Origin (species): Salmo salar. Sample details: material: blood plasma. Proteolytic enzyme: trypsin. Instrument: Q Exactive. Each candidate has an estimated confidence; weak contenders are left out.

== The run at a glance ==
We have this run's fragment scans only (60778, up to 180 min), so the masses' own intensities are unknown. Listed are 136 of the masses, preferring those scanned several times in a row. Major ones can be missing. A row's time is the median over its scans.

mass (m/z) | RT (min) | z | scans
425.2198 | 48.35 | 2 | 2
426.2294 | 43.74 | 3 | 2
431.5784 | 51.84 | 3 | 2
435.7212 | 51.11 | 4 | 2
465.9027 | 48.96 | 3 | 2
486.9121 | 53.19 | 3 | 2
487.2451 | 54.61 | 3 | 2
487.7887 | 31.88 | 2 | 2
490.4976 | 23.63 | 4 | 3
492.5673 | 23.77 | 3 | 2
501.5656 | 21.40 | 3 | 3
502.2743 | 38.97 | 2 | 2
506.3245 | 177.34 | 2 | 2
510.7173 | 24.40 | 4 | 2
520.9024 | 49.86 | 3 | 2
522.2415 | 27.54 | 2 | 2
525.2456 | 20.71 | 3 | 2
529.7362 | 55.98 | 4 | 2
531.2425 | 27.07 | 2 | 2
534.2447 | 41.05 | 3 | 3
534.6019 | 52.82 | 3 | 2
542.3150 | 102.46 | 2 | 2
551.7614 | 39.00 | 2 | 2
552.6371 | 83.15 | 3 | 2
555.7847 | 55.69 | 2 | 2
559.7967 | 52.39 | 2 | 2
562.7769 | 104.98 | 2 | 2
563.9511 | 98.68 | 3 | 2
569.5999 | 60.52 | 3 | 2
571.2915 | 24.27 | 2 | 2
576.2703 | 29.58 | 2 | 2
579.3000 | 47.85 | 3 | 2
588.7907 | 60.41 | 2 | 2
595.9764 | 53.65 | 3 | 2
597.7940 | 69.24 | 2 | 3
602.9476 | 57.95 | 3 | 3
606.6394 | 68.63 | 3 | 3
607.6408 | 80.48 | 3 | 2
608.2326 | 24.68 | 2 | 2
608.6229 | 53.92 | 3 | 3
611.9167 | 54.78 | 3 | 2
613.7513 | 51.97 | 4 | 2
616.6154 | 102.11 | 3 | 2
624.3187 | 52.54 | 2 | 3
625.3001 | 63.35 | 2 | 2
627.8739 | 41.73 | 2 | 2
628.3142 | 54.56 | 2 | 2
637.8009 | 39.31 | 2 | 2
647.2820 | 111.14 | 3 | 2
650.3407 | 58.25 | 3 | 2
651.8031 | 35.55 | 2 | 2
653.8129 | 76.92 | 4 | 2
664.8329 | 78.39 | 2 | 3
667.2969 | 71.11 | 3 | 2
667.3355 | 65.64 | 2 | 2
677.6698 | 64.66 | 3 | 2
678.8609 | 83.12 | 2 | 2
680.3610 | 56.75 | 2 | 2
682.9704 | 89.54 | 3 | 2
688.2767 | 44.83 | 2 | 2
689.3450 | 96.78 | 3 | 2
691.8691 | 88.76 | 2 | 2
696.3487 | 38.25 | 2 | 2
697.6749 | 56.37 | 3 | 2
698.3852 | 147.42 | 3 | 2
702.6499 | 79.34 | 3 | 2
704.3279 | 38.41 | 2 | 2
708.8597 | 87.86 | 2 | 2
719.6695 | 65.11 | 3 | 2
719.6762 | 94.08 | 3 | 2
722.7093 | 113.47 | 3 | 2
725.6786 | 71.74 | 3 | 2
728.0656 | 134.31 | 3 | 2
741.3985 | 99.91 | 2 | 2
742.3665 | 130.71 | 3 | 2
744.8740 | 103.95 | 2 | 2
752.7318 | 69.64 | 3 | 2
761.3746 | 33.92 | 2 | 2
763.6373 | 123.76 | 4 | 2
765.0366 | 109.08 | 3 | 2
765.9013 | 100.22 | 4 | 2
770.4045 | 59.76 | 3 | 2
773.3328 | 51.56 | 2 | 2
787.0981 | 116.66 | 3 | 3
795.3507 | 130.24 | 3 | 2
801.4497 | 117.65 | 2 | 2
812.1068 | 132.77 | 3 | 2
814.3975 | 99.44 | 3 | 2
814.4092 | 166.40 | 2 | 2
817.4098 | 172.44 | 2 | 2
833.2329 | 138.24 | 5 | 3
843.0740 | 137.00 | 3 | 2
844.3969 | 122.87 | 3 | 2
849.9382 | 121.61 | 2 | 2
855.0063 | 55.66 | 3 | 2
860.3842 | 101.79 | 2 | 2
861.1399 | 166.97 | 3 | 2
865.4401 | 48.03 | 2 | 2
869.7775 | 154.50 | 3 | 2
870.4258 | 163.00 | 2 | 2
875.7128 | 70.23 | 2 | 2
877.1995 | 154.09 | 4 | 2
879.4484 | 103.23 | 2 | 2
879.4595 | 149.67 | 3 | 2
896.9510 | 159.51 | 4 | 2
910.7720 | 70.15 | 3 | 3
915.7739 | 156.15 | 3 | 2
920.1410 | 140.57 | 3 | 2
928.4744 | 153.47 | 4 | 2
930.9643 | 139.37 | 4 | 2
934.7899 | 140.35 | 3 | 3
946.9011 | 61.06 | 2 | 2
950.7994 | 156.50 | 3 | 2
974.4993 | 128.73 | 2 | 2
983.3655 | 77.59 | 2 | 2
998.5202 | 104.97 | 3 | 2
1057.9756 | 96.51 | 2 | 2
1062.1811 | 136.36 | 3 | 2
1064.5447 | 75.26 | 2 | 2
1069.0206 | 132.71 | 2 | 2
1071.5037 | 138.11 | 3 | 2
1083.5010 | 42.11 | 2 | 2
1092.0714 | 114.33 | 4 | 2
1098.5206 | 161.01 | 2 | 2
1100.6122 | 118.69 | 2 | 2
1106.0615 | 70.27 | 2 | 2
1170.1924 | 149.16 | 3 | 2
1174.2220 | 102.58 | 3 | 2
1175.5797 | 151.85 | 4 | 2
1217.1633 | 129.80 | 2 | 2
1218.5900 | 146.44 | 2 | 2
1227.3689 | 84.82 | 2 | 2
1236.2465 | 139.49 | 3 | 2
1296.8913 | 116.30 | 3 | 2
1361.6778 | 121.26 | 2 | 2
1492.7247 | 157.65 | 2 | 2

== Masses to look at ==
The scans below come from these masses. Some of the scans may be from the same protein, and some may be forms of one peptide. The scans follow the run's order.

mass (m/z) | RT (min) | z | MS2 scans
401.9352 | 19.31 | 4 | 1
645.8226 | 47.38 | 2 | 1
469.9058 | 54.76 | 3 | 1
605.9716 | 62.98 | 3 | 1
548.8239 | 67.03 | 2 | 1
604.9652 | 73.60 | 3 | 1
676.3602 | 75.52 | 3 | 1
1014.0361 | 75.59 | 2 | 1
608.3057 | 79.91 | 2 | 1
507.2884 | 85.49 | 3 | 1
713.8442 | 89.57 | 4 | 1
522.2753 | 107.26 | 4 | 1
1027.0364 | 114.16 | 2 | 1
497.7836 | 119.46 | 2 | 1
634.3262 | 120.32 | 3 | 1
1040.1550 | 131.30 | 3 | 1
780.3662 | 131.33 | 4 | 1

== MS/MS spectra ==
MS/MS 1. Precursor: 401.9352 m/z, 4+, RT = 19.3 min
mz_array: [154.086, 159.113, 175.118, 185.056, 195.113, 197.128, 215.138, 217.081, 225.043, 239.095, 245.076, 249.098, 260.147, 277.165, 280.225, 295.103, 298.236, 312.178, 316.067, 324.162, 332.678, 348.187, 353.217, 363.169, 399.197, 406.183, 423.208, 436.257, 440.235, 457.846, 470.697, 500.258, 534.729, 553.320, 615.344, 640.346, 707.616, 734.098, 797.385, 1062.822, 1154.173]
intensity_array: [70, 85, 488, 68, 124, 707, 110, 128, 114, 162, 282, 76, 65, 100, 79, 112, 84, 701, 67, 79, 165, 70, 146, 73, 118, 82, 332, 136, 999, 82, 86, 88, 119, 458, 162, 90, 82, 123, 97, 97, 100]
Identified fragments: 175.118 [y1], 312.178 [y2], 440.235 [y3], 553.320 [y4], 277.165 [y4²⁺], 797.385 [y6], 399.197 [y6²⁺], 324.162 [b5²⁺], 423.208 [y3-NH3], 332.678 [y5-H2O²⁺], 470.697 [y7-NH3²⁺], 534.729 [y8-H2O²⁺], 353.217 [b3-H2O], 500.258 [b4-H2O], 215.138 [a2], 217.081 [internal DE-CO], 245.076 [internal DE]
Interpretation: EIKM[Oxidation]EC[Carbamidomethyl]DEIQHR via the M+1 peak, 0.99

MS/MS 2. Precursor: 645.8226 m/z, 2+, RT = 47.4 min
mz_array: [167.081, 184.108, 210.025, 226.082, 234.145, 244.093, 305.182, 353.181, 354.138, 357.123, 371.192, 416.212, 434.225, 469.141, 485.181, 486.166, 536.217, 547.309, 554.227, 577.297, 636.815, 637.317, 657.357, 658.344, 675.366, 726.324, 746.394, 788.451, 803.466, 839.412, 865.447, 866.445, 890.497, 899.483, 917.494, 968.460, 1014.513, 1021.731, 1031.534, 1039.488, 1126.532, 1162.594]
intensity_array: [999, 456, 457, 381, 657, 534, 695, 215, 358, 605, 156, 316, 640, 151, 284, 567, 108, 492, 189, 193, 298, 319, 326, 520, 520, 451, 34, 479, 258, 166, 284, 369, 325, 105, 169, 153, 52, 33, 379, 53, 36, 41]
Identified fragments: 234.145 [y2], 305.182 [y3], 434.225 [y4], 547.309 [y5], 675.366 [y6], 788.451 [y7], 917.494 [y8], 1031.534 [y9], 416.212 [y4-H2O], 657.357 [y6-H2O], 658.344 [y6-NH3], 899.483 [y8-H2O], 1014.513 [y9-NH3], 357.123 [b3-NH3], 485.181 [b4-H2O], 486.166 [b4-NH3], 726.324 [b6-H2O], 839.412 [b7-H2O], 1039.488 [b9-H2O], 636.815 [prec-H2O²⁺], 226.082 [internal NE-H2O], 244.093 [internal NE], 353.181 [internal EIQ-H2O], 371.192 [internal EIQ], 637.317 [prec-H2O²⁺ iso1]
Interpretation: QMNEIQIEASK, 0.99

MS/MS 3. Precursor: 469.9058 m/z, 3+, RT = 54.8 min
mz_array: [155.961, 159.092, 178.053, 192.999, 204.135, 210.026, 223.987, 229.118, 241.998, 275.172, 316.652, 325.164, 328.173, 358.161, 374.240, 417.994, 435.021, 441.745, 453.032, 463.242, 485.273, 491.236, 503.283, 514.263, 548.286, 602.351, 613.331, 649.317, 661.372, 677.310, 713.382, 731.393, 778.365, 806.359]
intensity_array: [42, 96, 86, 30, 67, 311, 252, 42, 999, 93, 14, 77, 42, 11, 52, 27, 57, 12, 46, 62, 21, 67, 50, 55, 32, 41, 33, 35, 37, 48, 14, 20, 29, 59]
Identified fragments: 204.135 [y2], 275.172 [y3], 374.240 [y4], 503.283 [y5], 602.351 [y6], 731.393 [y7], 328.173 [b3], 491.236 [b4], 677.310 [b5], 806.359 [b6], 485.273 [y5-H2O], 713.382 [y7-H2O], 463.242 [a4], 649.317 [a5], 778.365 [a6], 358.161 [internal EVE], 159.092 [imm(W)]
Interpretation: GRNYWEVEVAGK, 0.99

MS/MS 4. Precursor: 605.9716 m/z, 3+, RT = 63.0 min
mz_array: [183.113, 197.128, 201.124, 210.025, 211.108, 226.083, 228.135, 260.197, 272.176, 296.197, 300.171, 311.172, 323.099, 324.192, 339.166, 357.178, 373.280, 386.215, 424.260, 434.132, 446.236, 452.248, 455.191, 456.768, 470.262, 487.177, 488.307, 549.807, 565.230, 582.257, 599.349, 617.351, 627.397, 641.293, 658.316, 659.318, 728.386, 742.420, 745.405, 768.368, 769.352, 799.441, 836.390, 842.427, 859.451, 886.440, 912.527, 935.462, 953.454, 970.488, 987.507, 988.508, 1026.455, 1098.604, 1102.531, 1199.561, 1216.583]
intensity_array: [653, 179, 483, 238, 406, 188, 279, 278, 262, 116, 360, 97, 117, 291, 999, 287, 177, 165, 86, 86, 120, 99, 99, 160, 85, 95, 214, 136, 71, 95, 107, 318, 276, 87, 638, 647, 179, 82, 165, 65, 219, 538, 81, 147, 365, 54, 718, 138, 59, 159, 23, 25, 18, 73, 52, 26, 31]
Identified fragments: 260.197 [y2], 373.280 [y3], 488.307 [y4], 617.351 [y5], 745.405 [y6], 859.451 [y7], 987.507 [y8], 1102.531 [y9], 1216.583 [y10], 357.178 [b3], 470.262 [b4], 599.349 [y5-H2O], 300.171 [y5-H2O²⁺], 728.386 [y6-NH3], 842.427 [y7-NH3], 970.488 [y8-NH3], 1199.561 [y10-NH3], 211.108 [b2-H2O], 339.166 [b3-H2O], 452.248 [b4-H2O], 201.124 [a2], 228.135 [internal VQ], 487.177 [internal NQED], 988.508 [y8 iso1]
Interpretation: EVQLQNDQNQEDLLK via the M+2 peak, 0.99

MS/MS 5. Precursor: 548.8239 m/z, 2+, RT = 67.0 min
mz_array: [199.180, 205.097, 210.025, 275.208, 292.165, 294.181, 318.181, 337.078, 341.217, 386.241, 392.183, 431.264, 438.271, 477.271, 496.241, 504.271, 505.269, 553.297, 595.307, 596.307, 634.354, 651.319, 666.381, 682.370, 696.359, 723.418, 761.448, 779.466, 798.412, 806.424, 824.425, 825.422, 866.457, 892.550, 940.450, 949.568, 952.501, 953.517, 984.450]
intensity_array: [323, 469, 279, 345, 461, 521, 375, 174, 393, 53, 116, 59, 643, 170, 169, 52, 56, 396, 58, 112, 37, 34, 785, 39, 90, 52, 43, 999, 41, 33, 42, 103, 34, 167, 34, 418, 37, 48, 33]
Identified fragments: 275.208 [y2], 438.271 [y3], 553.297 [y4], 666.381 [y5], 779.466 [y6], 892.550 [y7], 949.568 [y8], 205.097 [b2], 318.181 [b3], 431.264 [b4], 761.448 [y6-H2O], 292.165 [internal YK], 392.183 [internal LDY]
Interpretation: FGILLDYKK, 0.99

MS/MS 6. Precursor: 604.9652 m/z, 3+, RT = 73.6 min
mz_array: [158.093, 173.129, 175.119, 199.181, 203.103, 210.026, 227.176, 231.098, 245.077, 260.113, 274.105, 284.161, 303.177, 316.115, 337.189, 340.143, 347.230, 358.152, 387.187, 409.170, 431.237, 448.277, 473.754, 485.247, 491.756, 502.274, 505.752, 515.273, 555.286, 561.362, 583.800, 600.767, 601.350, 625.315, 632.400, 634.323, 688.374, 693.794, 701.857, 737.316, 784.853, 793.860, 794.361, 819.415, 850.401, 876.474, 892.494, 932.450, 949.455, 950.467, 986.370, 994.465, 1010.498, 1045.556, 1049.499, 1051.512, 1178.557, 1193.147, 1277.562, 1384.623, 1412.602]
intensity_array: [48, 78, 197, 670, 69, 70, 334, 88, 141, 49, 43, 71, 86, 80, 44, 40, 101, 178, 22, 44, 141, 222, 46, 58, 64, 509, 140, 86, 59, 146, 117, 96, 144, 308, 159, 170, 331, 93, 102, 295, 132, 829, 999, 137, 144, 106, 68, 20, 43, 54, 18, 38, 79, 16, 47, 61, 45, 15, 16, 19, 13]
Identified fragments: 175.119 [y1], 303.177 [y2], 431.237 [y3], 502.274 [y4], 688.374 [y6], 819.415 [y7], 1049.499 [y9], 600.767 [y10²⁺], 693.794 [y12²⁺], 737.316 [y13²⁺], 793.860 [y14²⁺], 850.401 [y15²⁺], 227.176 [b2], 994.465 [b9], 158.093 [y1-NH3], 485.247 [y4-NH3], 784.853 [y14-H2O²⁺], 199.181 [a2], 203.103 [internal TE-CO], 231.098 [internal TE], 274.105 [internal SAD], 387.187 [internal LSAD], 794.361 [y14²⁺ iso1]
Interpretation: IILSADETEMSVAQQR, carrying a sodium ion in place of a proton (+21.982 Da) at an undetermined site, 0.90

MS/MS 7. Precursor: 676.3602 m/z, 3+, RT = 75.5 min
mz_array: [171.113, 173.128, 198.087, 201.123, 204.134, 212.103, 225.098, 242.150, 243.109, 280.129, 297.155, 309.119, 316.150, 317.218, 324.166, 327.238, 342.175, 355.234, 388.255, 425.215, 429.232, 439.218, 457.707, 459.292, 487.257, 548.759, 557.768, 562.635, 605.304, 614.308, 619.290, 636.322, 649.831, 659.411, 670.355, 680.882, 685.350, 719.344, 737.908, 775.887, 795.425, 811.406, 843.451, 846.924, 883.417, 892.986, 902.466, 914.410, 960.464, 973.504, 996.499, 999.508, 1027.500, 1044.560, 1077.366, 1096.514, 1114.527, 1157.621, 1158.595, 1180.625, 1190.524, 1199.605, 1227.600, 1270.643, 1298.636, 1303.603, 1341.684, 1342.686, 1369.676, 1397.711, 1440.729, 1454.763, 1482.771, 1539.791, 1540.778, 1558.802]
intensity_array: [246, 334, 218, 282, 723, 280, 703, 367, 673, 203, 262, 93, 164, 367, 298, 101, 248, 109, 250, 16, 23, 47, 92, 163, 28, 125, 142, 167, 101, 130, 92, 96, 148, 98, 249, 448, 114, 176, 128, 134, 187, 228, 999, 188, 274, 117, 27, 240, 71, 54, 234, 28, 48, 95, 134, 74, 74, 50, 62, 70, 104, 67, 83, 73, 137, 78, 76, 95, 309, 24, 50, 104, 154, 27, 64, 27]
Identified fragments: 204.134 [y2], 317.218 [y3], 388.255 [y4], 459.292 [y5], 659.411 [y7], 680.882 [y13²⁺], 737.908 [y14²⁺], 843.451 [y16²⁺], 562.635 [y16³⁺], 892.986 [y17²⁺], 243.109 [b2], 342.175 [b3], 225.098 [b2-H2O], 324.166 [b3-H2O], 960.464 [b9-NH3], 619.290 [b11-H2O²⁺], 719.344 [b13-H2O²⁺], 775.887 [b14-H2O²⁺], 811.406 [b15-H2O²⁺], 846.924 [b16-H2O²⁺], 670.355 [prec-H2O³⁺], 173.128 [internal LS-CO], 201.123 [internal LS], 212.103 [internal PN], 316.150 [internal DLS], 425.215 [internal NVPN], 429.232 [internal DLSL], 636.322 [internal PNNPGR]
Interpretation: QNVPNNPGRYDLSLAALGK, 0.99
Looks chimeric with: AVAILSTSFDQAK/2 at m/z 675.87, with 171.113 [b2], 242.150 [b3], 355.234 [b4], 883.417 [y8], 996.499 [y9], 1180.625 [y11]

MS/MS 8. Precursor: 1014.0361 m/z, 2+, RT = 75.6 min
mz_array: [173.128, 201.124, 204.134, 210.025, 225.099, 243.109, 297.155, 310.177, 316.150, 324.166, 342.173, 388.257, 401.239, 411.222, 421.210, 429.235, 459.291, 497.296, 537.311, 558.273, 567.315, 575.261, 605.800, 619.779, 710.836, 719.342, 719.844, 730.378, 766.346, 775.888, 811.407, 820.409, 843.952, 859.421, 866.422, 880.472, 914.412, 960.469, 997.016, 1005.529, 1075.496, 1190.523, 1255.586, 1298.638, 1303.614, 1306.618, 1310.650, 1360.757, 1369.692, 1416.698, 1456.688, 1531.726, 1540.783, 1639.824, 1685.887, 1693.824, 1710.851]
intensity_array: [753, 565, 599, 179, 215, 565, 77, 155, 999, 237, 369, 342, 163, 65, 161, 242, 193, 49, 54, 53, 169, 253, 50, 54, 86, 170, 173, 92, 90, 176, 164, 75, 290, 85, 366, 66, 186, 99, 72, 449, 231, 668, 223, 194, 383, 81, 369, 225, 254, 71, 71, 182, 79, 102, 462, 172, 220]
The same neutral mass as scan 7, at another charge and at about the same time. The peaks in common include that scan's b2, b3, y2, y4 and y5.
Identified fragments: 204.134 [y2], 388.257 [y4], 459.291 [y5], 1360.757 [y13], 1685.887 [y16], 243.109 [b2], 342.173 [b3], 1255.586 [b11], 1639.824 [b15], 820.409 [b15²⁺], 1710.851 [b16], 225.099 [b2-H2O], 324.166 [b3-H2O], 960.469 [b9-NH3], 619.779 [b11-NH3²⁺], 719.342 [b13-H2O²⁺], 719.844 [b13-NH3²⁺], 775.888 [b14-H2O²⁺], 811.407 [b15-H2O²⁺], 1693.824 [b16-NH3], 1005.529 [prec-NH3²⁺], 173.128 [internal LS-CO], 201.124 [internal LS], 316.150 [internal DLS], 429.235 [internal DLSL]
Interpretation: QNVPNNPGRYDLSLAALGK, 0.90

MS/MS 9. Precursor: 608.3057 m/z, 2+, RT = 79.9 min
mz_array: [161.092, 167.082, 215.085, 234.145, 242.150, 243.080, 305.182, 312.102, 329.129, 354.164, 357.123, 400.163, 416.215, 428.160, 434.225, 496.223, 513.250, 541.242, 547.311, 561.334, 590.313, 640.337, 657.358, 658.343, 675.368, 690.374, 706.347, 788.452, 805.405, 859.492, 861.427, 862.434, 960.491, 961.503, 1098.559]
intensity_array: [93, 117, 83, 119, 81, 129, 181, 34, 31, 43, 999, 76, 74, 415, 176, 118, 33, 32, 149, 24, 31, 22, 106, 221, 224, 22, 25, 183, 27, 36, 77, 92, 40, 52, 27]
Identified fragments: 234.145 [y2], 305.182 [y3], 434.225 [y4], 547.311 [y5], 675.368 [y6], 788.452 [y7], 859.492 [y8], 243.080 [b2], 357.123 [b3], 428.160 [b4], 541.242 [b5], 416.215 [y4-H2O], 657.358 [y6-H2O], 658.343 [y6-NH3], 215.085 [a2], 329.129 [a3], 400.163 [a4], 513.250 [a5], 242.150 [internal IQ]
Interpretation: [Gln->pyro-Glu]-QMNAIQIEASK, 0.99

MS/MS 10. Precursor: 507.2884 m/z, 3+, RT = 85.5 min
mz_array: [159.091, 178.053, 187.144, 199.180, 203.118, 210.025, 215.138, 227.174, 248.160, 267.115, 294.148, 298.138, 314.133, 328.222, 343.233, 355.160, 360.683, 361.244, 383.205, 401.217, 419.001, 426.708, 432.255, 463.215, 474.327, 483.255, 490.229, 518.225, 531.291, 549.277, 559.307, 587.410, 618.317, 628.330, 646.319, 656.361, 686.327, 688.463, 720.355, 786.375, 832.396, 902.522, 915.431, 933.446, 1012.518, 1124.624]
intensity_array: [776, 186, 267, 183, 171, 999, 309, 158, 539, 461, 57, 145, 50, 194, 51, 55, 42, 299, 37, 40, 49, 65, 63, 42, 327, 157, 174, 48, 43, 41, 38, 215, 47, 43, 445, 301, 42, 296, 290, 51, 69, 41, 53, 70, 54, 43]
Identified fragments: 248.160 [y2], 361.244 [y3], 474.327 [y4], 587.410 [y5], 688.463 [y6], 483.255 [b5], 646.319 [b6], 832.396 [b7], 933.446 [b8], 343.233 [y3-H2O], 915.431 [b8-H2O], 187.144 [internal TI-CO], 199.180 [internal II-CO], 215.138 [internal TI], 227.174 [internal II], 298.138 [internal PAE], 328.222 [internal TII], 355.160 [internal PAEG], 383.205 [internal WTI-H2O], 401.217 [internal WTI], 518.225 [internal PAEGY], 159.091 [imm(W)]
Interpretation: KPAEGYWTIILTK, 0.99

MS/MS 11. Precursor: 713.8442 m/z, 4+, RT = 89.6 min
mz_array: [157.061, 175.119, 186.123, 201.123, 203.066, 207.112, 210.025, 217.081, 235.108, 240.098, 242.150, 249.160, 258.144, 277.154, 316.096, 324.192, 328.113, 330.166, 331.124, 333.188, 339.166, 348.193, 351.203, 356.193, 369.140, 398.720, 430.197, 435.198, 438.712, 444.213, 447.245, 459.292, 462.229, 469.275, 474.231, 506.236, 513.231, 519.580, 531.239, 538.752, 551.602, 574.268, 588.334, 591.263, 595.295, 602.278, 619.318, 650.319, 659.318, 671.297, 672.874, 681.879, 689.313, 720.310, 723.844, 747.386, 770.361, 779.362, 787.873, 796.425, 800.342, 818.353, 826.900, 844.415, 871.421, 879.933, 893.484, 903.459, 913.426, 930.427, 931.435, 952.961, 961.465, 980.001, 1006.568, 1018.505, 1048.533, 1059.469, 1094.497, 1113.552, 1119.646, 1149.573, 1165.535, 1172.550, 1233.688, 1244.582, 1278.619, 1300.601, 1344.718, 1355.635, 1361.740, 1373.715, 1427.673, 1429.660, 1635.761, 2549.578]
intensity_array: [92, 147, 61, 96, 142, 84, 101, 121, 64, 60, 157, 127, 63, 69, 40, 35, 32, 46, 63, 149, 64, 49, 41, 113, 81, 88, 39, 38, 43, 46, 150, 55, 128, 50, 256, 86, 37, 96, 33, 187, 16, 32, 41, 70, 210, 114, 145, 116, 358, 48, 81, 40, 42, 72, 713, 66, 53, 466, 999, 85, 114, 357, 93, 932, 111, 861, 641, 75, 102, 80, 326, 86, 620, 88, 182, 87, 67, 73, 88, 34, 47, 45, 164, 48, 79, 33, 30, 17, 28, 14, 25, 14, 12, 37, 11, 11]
Identified fragments: 175.119 [y1], 333.188 [y3], 462.229 [y4], 720.310 [y6], 438.712 [y7²⁺], 474.231 [y8²⁺], 538.752 [y9²⁺], 595.295 [y10²⁺], 659.318 [y11²⁺], 723.844 [y12²⁺], 787.873 [y13²⁺], 844.415 [y14²⁺], 879.933 [y15²⁺], 961.465 [y16²⁺], 186.123 [b2], 430.197 [b4], 531.239 [b5], 602.278 [b6], 689.313 [b7], 818.353 [b8], 931.435 [b9], 1094.497 [b10], 1165.535 [b11], 1278.619 [b12], 930.427 [y8-NH3], 1059.469 [y9-NH3], 1172.550 [y10-NH3], 1300.601 [y11-NH3], 650.319 [y11-H2O²⁺], 1429.660 [y12-NH3], 779.362 [y13-NH3²⁺], 871.421 [y15-NH3²⁺], 952.961 [y16-NH3²⁺], 513.231 [b5-H2O], 671.297 [b7-H2O], 800.342 [b8-H2O], 913.426 [b9-H2O], 574.268 [b11-H2O²⁺], 207.112 [internal YA-CO], 217.081 [internal SE], 235.108 [internal YA], 242.150 [internal LQ], 249.160 [internal IY-CO], 277.154 [internal IY], 330.166 [internal SEI], 348.193 [internal IYA]
Interpretation: GKDETASEIYALQEQLEAREEESAR, 0.99

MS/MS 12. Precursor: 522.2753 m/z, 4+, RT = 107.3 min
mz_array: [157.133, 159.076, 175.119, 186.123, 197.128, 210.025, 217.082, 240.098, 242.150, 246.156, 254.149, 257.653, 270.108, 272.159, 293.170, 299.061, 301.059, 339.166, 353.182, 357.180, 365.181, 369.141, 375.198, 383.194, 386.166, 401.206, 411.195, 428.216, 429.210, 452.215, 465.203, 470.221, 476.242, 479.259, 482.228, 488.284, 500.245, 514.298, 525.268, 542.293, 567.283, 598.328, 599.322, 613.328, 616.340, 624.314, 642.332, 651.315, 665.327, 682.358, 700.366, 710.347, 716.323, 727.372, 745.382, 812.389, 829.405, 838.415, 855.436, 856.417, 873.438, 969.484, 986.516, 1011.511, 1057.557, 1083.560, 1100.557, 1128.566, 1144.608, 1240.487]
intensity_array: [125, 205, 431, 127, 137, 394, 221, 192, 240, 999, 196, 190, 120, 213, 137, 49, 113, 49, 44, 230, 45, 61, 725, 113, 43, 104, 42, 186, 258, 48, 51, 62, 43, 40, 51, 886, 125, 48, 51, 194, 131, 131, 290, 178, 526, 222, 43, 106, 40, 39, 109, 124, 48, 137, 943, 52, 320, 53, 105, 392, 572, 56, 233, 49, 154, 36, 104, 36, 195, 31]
Identified fragments: 175.119 [y1], 246.156 [y2], 375.198 [y3], 488.284 [y4], 616.340 [y5], 745.382 [y6], 873.438 [y7], 986.516 [y8], 1057.557 [y9], 186.123 [b2], 429.210 [b4], 542.293 [b5], 613.328 [b6], 700.366 [b7], 829.405 [b8], 1100.557 [b11], 598.328 [y5-H2O], 727.372 [y6-H2O], 855.436 [y7-H2O], 856.417 [y7-NH3], 428.216 [y7-H2O²⁺], 411.195 [b4-H2O], 525.268 [b5-NH3], 682.358 [b7-H2O], 1011.511 [b10-H2O], 514.298 [a5], 159.076 [internal AS], 217.082 [internal SE], 242.150 [internal LQ], 254.149 [internal IAS-H2O], 272.159 [internal IAS], 339.166 [internal NEI-H2O], 357.180 [internal NEI], 386.166 [internal QEQ]
Interpretation: GKNEIASEISALQEQLEAR, 0.99

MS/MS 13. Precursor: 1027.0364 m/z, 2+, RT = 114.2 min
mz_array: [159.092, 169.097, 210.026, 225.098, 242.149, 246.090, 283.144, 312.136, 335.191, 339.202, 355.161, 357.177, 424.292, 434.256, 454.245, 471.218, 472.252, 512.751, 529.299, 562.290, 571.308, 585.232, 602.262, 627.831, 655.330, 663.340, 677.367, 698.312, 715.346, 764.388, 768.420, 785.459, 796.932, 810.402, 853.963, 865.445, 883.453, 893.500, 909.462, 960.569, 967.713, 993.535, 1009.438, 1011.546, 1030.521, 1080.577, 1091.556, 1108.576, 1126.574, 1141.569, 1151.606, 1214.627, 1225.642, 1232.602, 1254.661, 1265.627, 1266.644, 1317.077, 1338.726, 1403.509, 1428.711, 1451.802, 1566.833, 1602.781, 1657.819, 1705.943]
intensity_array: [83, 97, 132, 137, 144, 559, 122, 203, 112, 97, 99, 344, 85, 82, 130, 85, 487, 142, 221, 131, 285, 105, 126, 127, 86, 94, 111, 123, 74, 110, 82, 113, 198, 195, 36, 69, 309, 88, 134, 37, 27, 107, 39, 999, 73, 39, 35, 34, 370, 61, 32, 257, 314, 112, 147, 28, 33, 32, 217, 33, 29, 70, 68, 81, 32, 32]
Identified fragments: 335.191 [y3], 472.252 [y4], 785.459 [y7], 1011.546 [y9], 1126.574 [y10], 1225.642 [y11], 1338.726 [y12], 1451.802 [y13], 1566.833 [y14], 246.090 [b2], 602.262 [b5], 715.346 [b6], 454.245 [y4-H2O], 768.420 [y7-NH3], 993.535 [y9-H2O], 1108.576 [y10-H2O], 585.232 [b5-NH3], 698.312 [b6-NH3], 225.098 [internal HS], 242.149 [internal LQ], 357.177 [internal LQD], 471.218 [internal NLQD]
Interpretation: MNLQDLLVDPETIVHSTK, 0.99

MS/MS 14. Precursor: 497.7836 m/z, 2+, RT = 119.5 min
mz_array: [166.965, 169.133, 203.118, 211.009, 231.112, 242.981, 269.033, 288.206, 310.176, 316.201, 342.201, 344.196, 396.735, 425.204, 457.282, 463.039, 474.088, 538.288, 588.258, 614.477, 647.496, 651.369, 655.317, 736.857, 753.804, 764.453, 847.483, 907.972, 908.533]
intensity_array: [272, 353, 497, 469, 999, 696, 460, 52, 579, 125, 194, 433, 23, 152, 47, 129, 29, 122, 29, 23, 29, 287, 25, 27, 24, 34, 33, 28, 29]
Identified fragments: 310.176 [y2], 425.204 [y3], 538.288 [y4], 651.369 [y5], 764.453 [y6], 231.112 [b2], 344.196 [b3], 457.282 [b4], 203.118 [a2], 316.201 [a3], 342.201 [internal LLD]
Interpretation: [Delta:H(2)C(2)]-FGILLDYK, 0.80

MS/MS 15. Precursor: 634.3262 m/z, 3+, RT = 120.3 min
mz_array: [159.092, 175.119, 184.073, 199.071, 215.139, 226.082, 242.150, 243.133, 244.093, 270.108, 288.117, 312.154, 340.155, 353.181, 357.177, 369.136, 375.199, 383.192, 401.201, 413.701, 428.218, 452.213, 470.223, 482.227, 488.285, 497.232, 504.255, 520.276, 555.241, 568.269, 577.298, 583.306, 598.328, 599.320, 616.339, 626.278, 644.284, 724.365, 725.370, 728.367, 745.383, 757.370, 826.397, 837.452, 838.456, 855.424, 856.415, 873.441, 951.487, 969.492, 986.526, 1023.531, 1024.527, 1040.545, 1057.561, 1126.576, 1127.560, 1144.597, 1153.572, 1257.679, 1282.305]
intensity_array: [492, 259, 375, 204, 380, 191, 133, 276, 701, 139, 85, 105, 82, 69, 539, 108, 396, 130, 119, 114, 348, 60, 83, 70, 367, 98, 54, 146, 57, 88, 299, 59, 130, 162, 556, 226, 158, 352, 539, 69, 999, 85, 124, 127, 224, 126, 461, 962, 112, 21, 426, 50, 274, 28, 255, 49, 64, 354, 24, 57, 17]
Relative to scan 12, the neutral mass is about 185.12 Da lighter. The peaks in common include that scan's y1, y3, y4, y5, y6, y7, y8 and y9. Moved by the same mass: that scan's b4 to 244.093 (b2 here), b5 to 357.177 (b3 here), b6 to 428.218 (b4 here), b8 to 644.284 (b6 here).
Identified fragments: 175.119 [y1], 375.199 [y3], 488.285 [y4], 616.339 [y5], 745.383 [y6], 873.441 [y7], 986.526 [y8], 1057.561 [y9], 1144.597 [y10], 1257.679 [y11], 244.093 [b2], 357.177 [b3], 428.218 [b4], 644.284 [b6], 757.370 [b7], 598.328 [y5-H2O], 599.320 [y5-NH3], 855.424 [y7-H2O], 856.415 [y7-NH3], 969.492 [y8-NH3], 1040.545 [y9-NH3], 520.276 [y9-H2O²⁺], 1126.576 [y10-H2O], 1127.560 [y10-NH3], 226.082 [b2-H2O], 497.232 [b5-H2O], 626.278 [b6-H2O], 826.397 [b8-H2O], 242.150 [internal LQ], 270.108 [internal ASE-H2O], 288.117 [internal ASE], 401.201 [internal EIAS]
Interpretation: NEIASEISALQEQLEAR, 0.99
Looks chimeric with: LEWLFGPFEK/2 at m/z 633.33, with 243.133 [b2], 577.298 [y5], 724.365 [y6], 837.452 [y7], 1023.531 [y8]

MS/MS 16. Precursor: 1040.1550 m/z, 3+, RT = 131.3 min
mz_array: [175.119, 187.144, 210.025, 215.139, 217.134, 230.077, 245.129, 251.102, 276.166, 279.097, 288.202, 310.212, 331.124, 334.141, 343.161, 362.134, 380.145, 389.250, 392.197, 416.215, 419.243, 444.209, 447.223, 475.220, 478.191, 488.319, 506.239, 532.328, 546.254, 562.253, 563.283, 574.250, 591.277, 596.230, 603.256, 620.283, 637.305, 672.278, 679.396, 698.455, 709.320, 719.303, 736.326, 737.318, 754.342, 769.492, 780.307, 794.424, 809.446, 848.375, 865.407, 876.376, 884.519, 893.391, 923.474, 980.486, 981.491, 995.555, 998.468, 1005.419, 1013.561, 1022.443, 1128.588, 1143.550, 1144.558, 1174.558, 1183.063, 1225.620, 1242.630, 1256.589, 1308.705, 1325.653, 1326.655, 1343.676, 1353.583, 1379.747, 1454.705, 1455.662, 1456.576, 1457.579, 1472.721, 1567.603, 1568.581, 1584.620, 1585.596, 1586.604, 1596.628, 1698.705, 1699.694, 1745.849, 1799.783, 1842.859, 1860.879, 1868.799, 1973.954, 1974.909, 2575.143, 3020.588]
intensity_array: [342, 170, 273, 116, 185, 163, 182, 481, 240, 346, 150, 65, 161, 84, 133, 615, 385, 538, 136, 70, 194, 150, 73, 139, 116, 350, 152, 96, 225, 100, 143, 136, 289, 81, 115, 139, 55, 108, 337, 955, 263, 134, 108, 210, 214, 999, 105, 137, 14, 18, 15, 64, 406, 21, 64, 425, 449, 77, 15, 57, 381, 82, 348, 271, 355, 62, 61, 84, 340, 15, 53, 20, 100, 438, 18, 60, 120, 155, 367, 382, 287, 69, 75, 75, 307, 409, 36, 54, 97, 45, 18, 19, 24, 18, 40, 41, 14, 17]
Identified fragments: 175.119 [y1], 276.166 [y2], 389.250 [y3], 488.319 [y4], 698.455 [y6], 769.492 [y7], 884.519 [y8], 1013.561 [y9], 1128.588 [y10], 1242.630 [y11], 1343.676 [y12], 1472.721 [y13], 1745.849 [y15], 1183.063 [y20²⁺], 478.191 [b4], 591.277 [b5], 754.342 [b6], 998.468 [b8], 995.555 [y9-H2O], 1326.655 [y12-NH3], 1454.705 [y13-H2O], 1842.859 [y16-NH3], 574.250 [b5-NH3], 736.326 [b6-H2O], 737.318 [b6-NH3], 563.283 [a5], 187.144 [internal LT-CO], 215.139 [internal LT], 217.134 [internal PF-CO], 230.077 [internal DN], 245.129 [internal PF], 310.212 [internal PIV], 331.124 [internal TDN], 343.161 [internal DNL], 392.197 [internal PFF], 444.209 [internal TDNL], 506.239 [internal PFFN], 620.283 [internal PFFNN], 780.307 [internal PFFNNC[Carbamidomethyl]]
Interpretation: FTDNLYPFFNNC[Carbamidomethyl]LETNDEDAPIVLTR, 0.99

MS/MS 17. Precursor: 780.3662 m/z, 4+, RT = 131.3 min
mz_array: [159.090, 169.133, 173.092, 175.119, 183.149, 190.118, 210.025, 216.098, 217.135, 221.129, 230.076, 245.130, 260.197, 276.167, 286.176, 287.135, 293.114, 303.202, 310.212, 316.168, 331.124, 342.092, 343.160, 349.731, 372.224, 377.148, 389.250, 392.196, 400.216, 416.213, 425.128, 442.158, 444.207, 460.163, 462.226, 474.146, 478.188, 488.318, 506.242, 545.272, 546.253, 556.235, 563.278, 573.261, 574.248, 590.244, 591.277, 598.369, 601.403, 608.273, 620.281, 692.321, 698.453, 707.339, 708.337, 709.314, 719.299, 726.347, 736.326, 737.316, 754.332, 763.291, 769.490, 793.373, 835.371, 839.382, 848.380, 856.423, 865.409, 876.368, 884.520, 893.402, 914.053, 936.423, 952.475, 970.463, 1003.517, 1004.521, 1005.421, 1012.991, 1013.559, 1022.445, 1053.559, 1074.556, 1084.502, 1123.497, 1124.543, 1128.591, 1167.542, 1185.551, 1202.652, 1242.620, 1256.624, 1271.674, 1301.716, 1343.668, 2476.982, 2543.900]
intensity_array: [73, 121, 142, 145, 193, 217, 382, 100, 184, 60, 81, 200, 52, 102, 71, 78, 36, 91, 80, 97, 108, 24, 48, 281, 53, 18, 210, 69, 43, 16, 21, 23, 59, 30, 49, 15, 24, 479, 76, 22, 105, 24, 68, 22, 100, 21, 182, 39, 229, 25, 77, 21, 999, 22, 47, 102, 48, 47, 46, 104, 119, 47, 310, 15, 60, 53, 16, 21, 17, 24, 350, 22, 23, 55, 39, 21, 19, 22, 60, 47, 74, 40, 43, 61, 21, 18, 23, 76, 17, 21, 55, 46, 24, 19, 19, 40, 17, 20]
The same neutral mass as scan 16, in a different charge state and at about the same time. The peaks in common include that scan's y4, y6, y7, y8, y9, y10, y11 and y12.
Identified fragments: 175.119 [y1], 276.167 [y2], 389.250 [y3], 488.318 [y4], 601.403 [y5], 698.453 [y6], 349.731 [y6²⁺], 769.490 [y7], 884.520 [y8], 1013.559 [y9], 1128.591 [y10], 1242.620 [y11], 1343.668 [y12], 478.188 [b4], 591.277 [b5], 754.332 [b6], 372.224 [y3-NH3], 573.261 [b5-H2O], 574.248 [b5-NH3], 736.326 [b6-H2O], 737.316 [b6-NH3], 221.129 [a2], 563.278 [a5], 726.347 [a6], 216.098 [internal TN], 217.135 [internal PF-CO], 230.076 [internal DN], 245.130 [internal PF], 310.212 [internal PIV], 331.124 [internal TDN], 343.160 [internal DNL], 392.196 [internal PFF], 444.207 [internal TDNL], 460.163 [internal ETND], 474.146 [internal NDED], 506.242 [internal PFFN], 620.281 [internal PFFNN]
Interpretation: FTDNLYPFFNNC[Carbamidomethyl]LETNDEDAPIVLTR, 0.99

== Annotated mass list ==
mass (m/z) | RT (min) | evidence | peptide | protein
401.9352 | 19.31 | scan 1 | EIKM[Oxidation]EC[Carbamidomethyl]DEIQHR via the M+1 peak | Leucine-rich repeat-containing protein DDB_G0290503 isoform X1 (A0ABM3CUI0)
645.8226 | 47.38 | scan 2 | QMNEIQIEASK | Leucine-rich repeat-containing protein DDB_G0290503 isoform X1 (A0ABM3CUI0)
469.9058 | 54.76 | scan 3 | GRNYWEVEVAGK | Leucine-rich repeat-containing protein DDB_G0290503 isoform X1 (A0ABM3CUI0)
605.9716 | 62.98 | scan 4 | EVQLQNDQNQEDLLK via the M+2 peak | Leucine-rich repeat-containing protein DDB_G0290503 isoform X1 (A0ABM3CUI0)
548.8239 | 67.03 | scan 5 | FGILLDYKK | Leucine-rich repeat-containing protein DDB_G0290503 isoform X1 (A0ABM3CUI0)
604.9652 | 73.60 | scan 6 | IILSADETEMSVAQQR and a sodium ion in place of a proton (+21.982 Da), position not fixed by the fragments | Leucine-rich repeat-containing protein DDB_G0290503 isoform X1 (A0ABM3CUI0)
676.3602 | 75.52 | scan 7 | QNVPNNPGRYDLSLAALGK | Leucine-rich repeat-containing protein DDB_G0290503 isoform X1 (A0ABM3CUI0)
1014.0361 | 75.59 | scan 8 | QNVPNNPGRYDLSLAALGK | Leucine-rich repeat-containing protein DDB_G0290503 isoform X1 (A0ABM3CUI0)
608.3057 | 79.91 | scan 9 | [Gln->pyro-Glu]-QMNAIQIEASK | Leucine-rich repeat-containing protein DDB_G0290503 isoform X1 (A0ABM3CUI0)
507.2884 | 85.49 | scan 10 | KPAEGYWTIILTK | Leucine-rich repeat-containing protein DDB_G0290503 isoform X1 (A0ABM3CUI0)
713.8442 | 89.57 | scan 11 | GKDETASEIYALQEQLEAREEESAR | Leucine-rich repeat-containing protein DDB_G0290503 isoform X1 (A0ABM3CUI0)
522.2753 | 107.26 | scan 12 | GKNEIASEISALQEQLEAR | Leucine-rich repeat-containing protein DDB_G0290503 isoform X1 (A0ABM3CUI0)
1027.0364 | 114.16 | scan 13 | MNLQDLLVDPETIVHSTK | Leucine-rich repeat-containing protein DDB_G0290503 isoform X1 (A0ABM3CUI0)
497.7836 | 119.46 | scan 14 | [Delta:H(2)C(2)]-FGILLDYK (uncertain) | Leucine-rich repeat-containing protein DDB_G0290503 isoform X1 (A0ABM3CUI0), if the peptide is right
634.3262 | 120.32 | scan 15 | NEIASEISALQEQLEAR | Leucine-rich repeat-containing protein DDB_G0290503 isoform X1 (A0ABM3CUI0)
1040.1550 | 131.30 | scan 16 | FTDNLYPFFNNC[Carbamidomethyl]LETNDEDAPIVLTR | Leucine-rich repeat-containing protein DDB_G0290503 isoform X1 (A0ABM3CUI0)
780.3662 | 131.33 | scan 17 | FTDNLYPFFNNC[Carbamidomethyl]LETNDEDAPIVLTR | Leucine-rich repeat-containing protein DDB_G0290503 isoform X1 (A0ABM3CUI0)

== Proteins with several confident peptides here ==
- Scans 1, 2, 3, 4, 5, 6, 7, 8, 9, 10, 11, 12, 13, 15, 16 and 17: 14 peptides of Leucine-rich repeat-containing protein DDB_G0290503 isoform X1 (LOC106569441, A0ABM3CUI0). These scans cover residues 1038-1067, 1359-1394, 2050-2061, 2064-2078, 2123-2140, 2152-2186, 2192-2203, 2224-2236, 2259-2267 and 2289-2314 of its 2322 residues. Scan 14 may belong here too.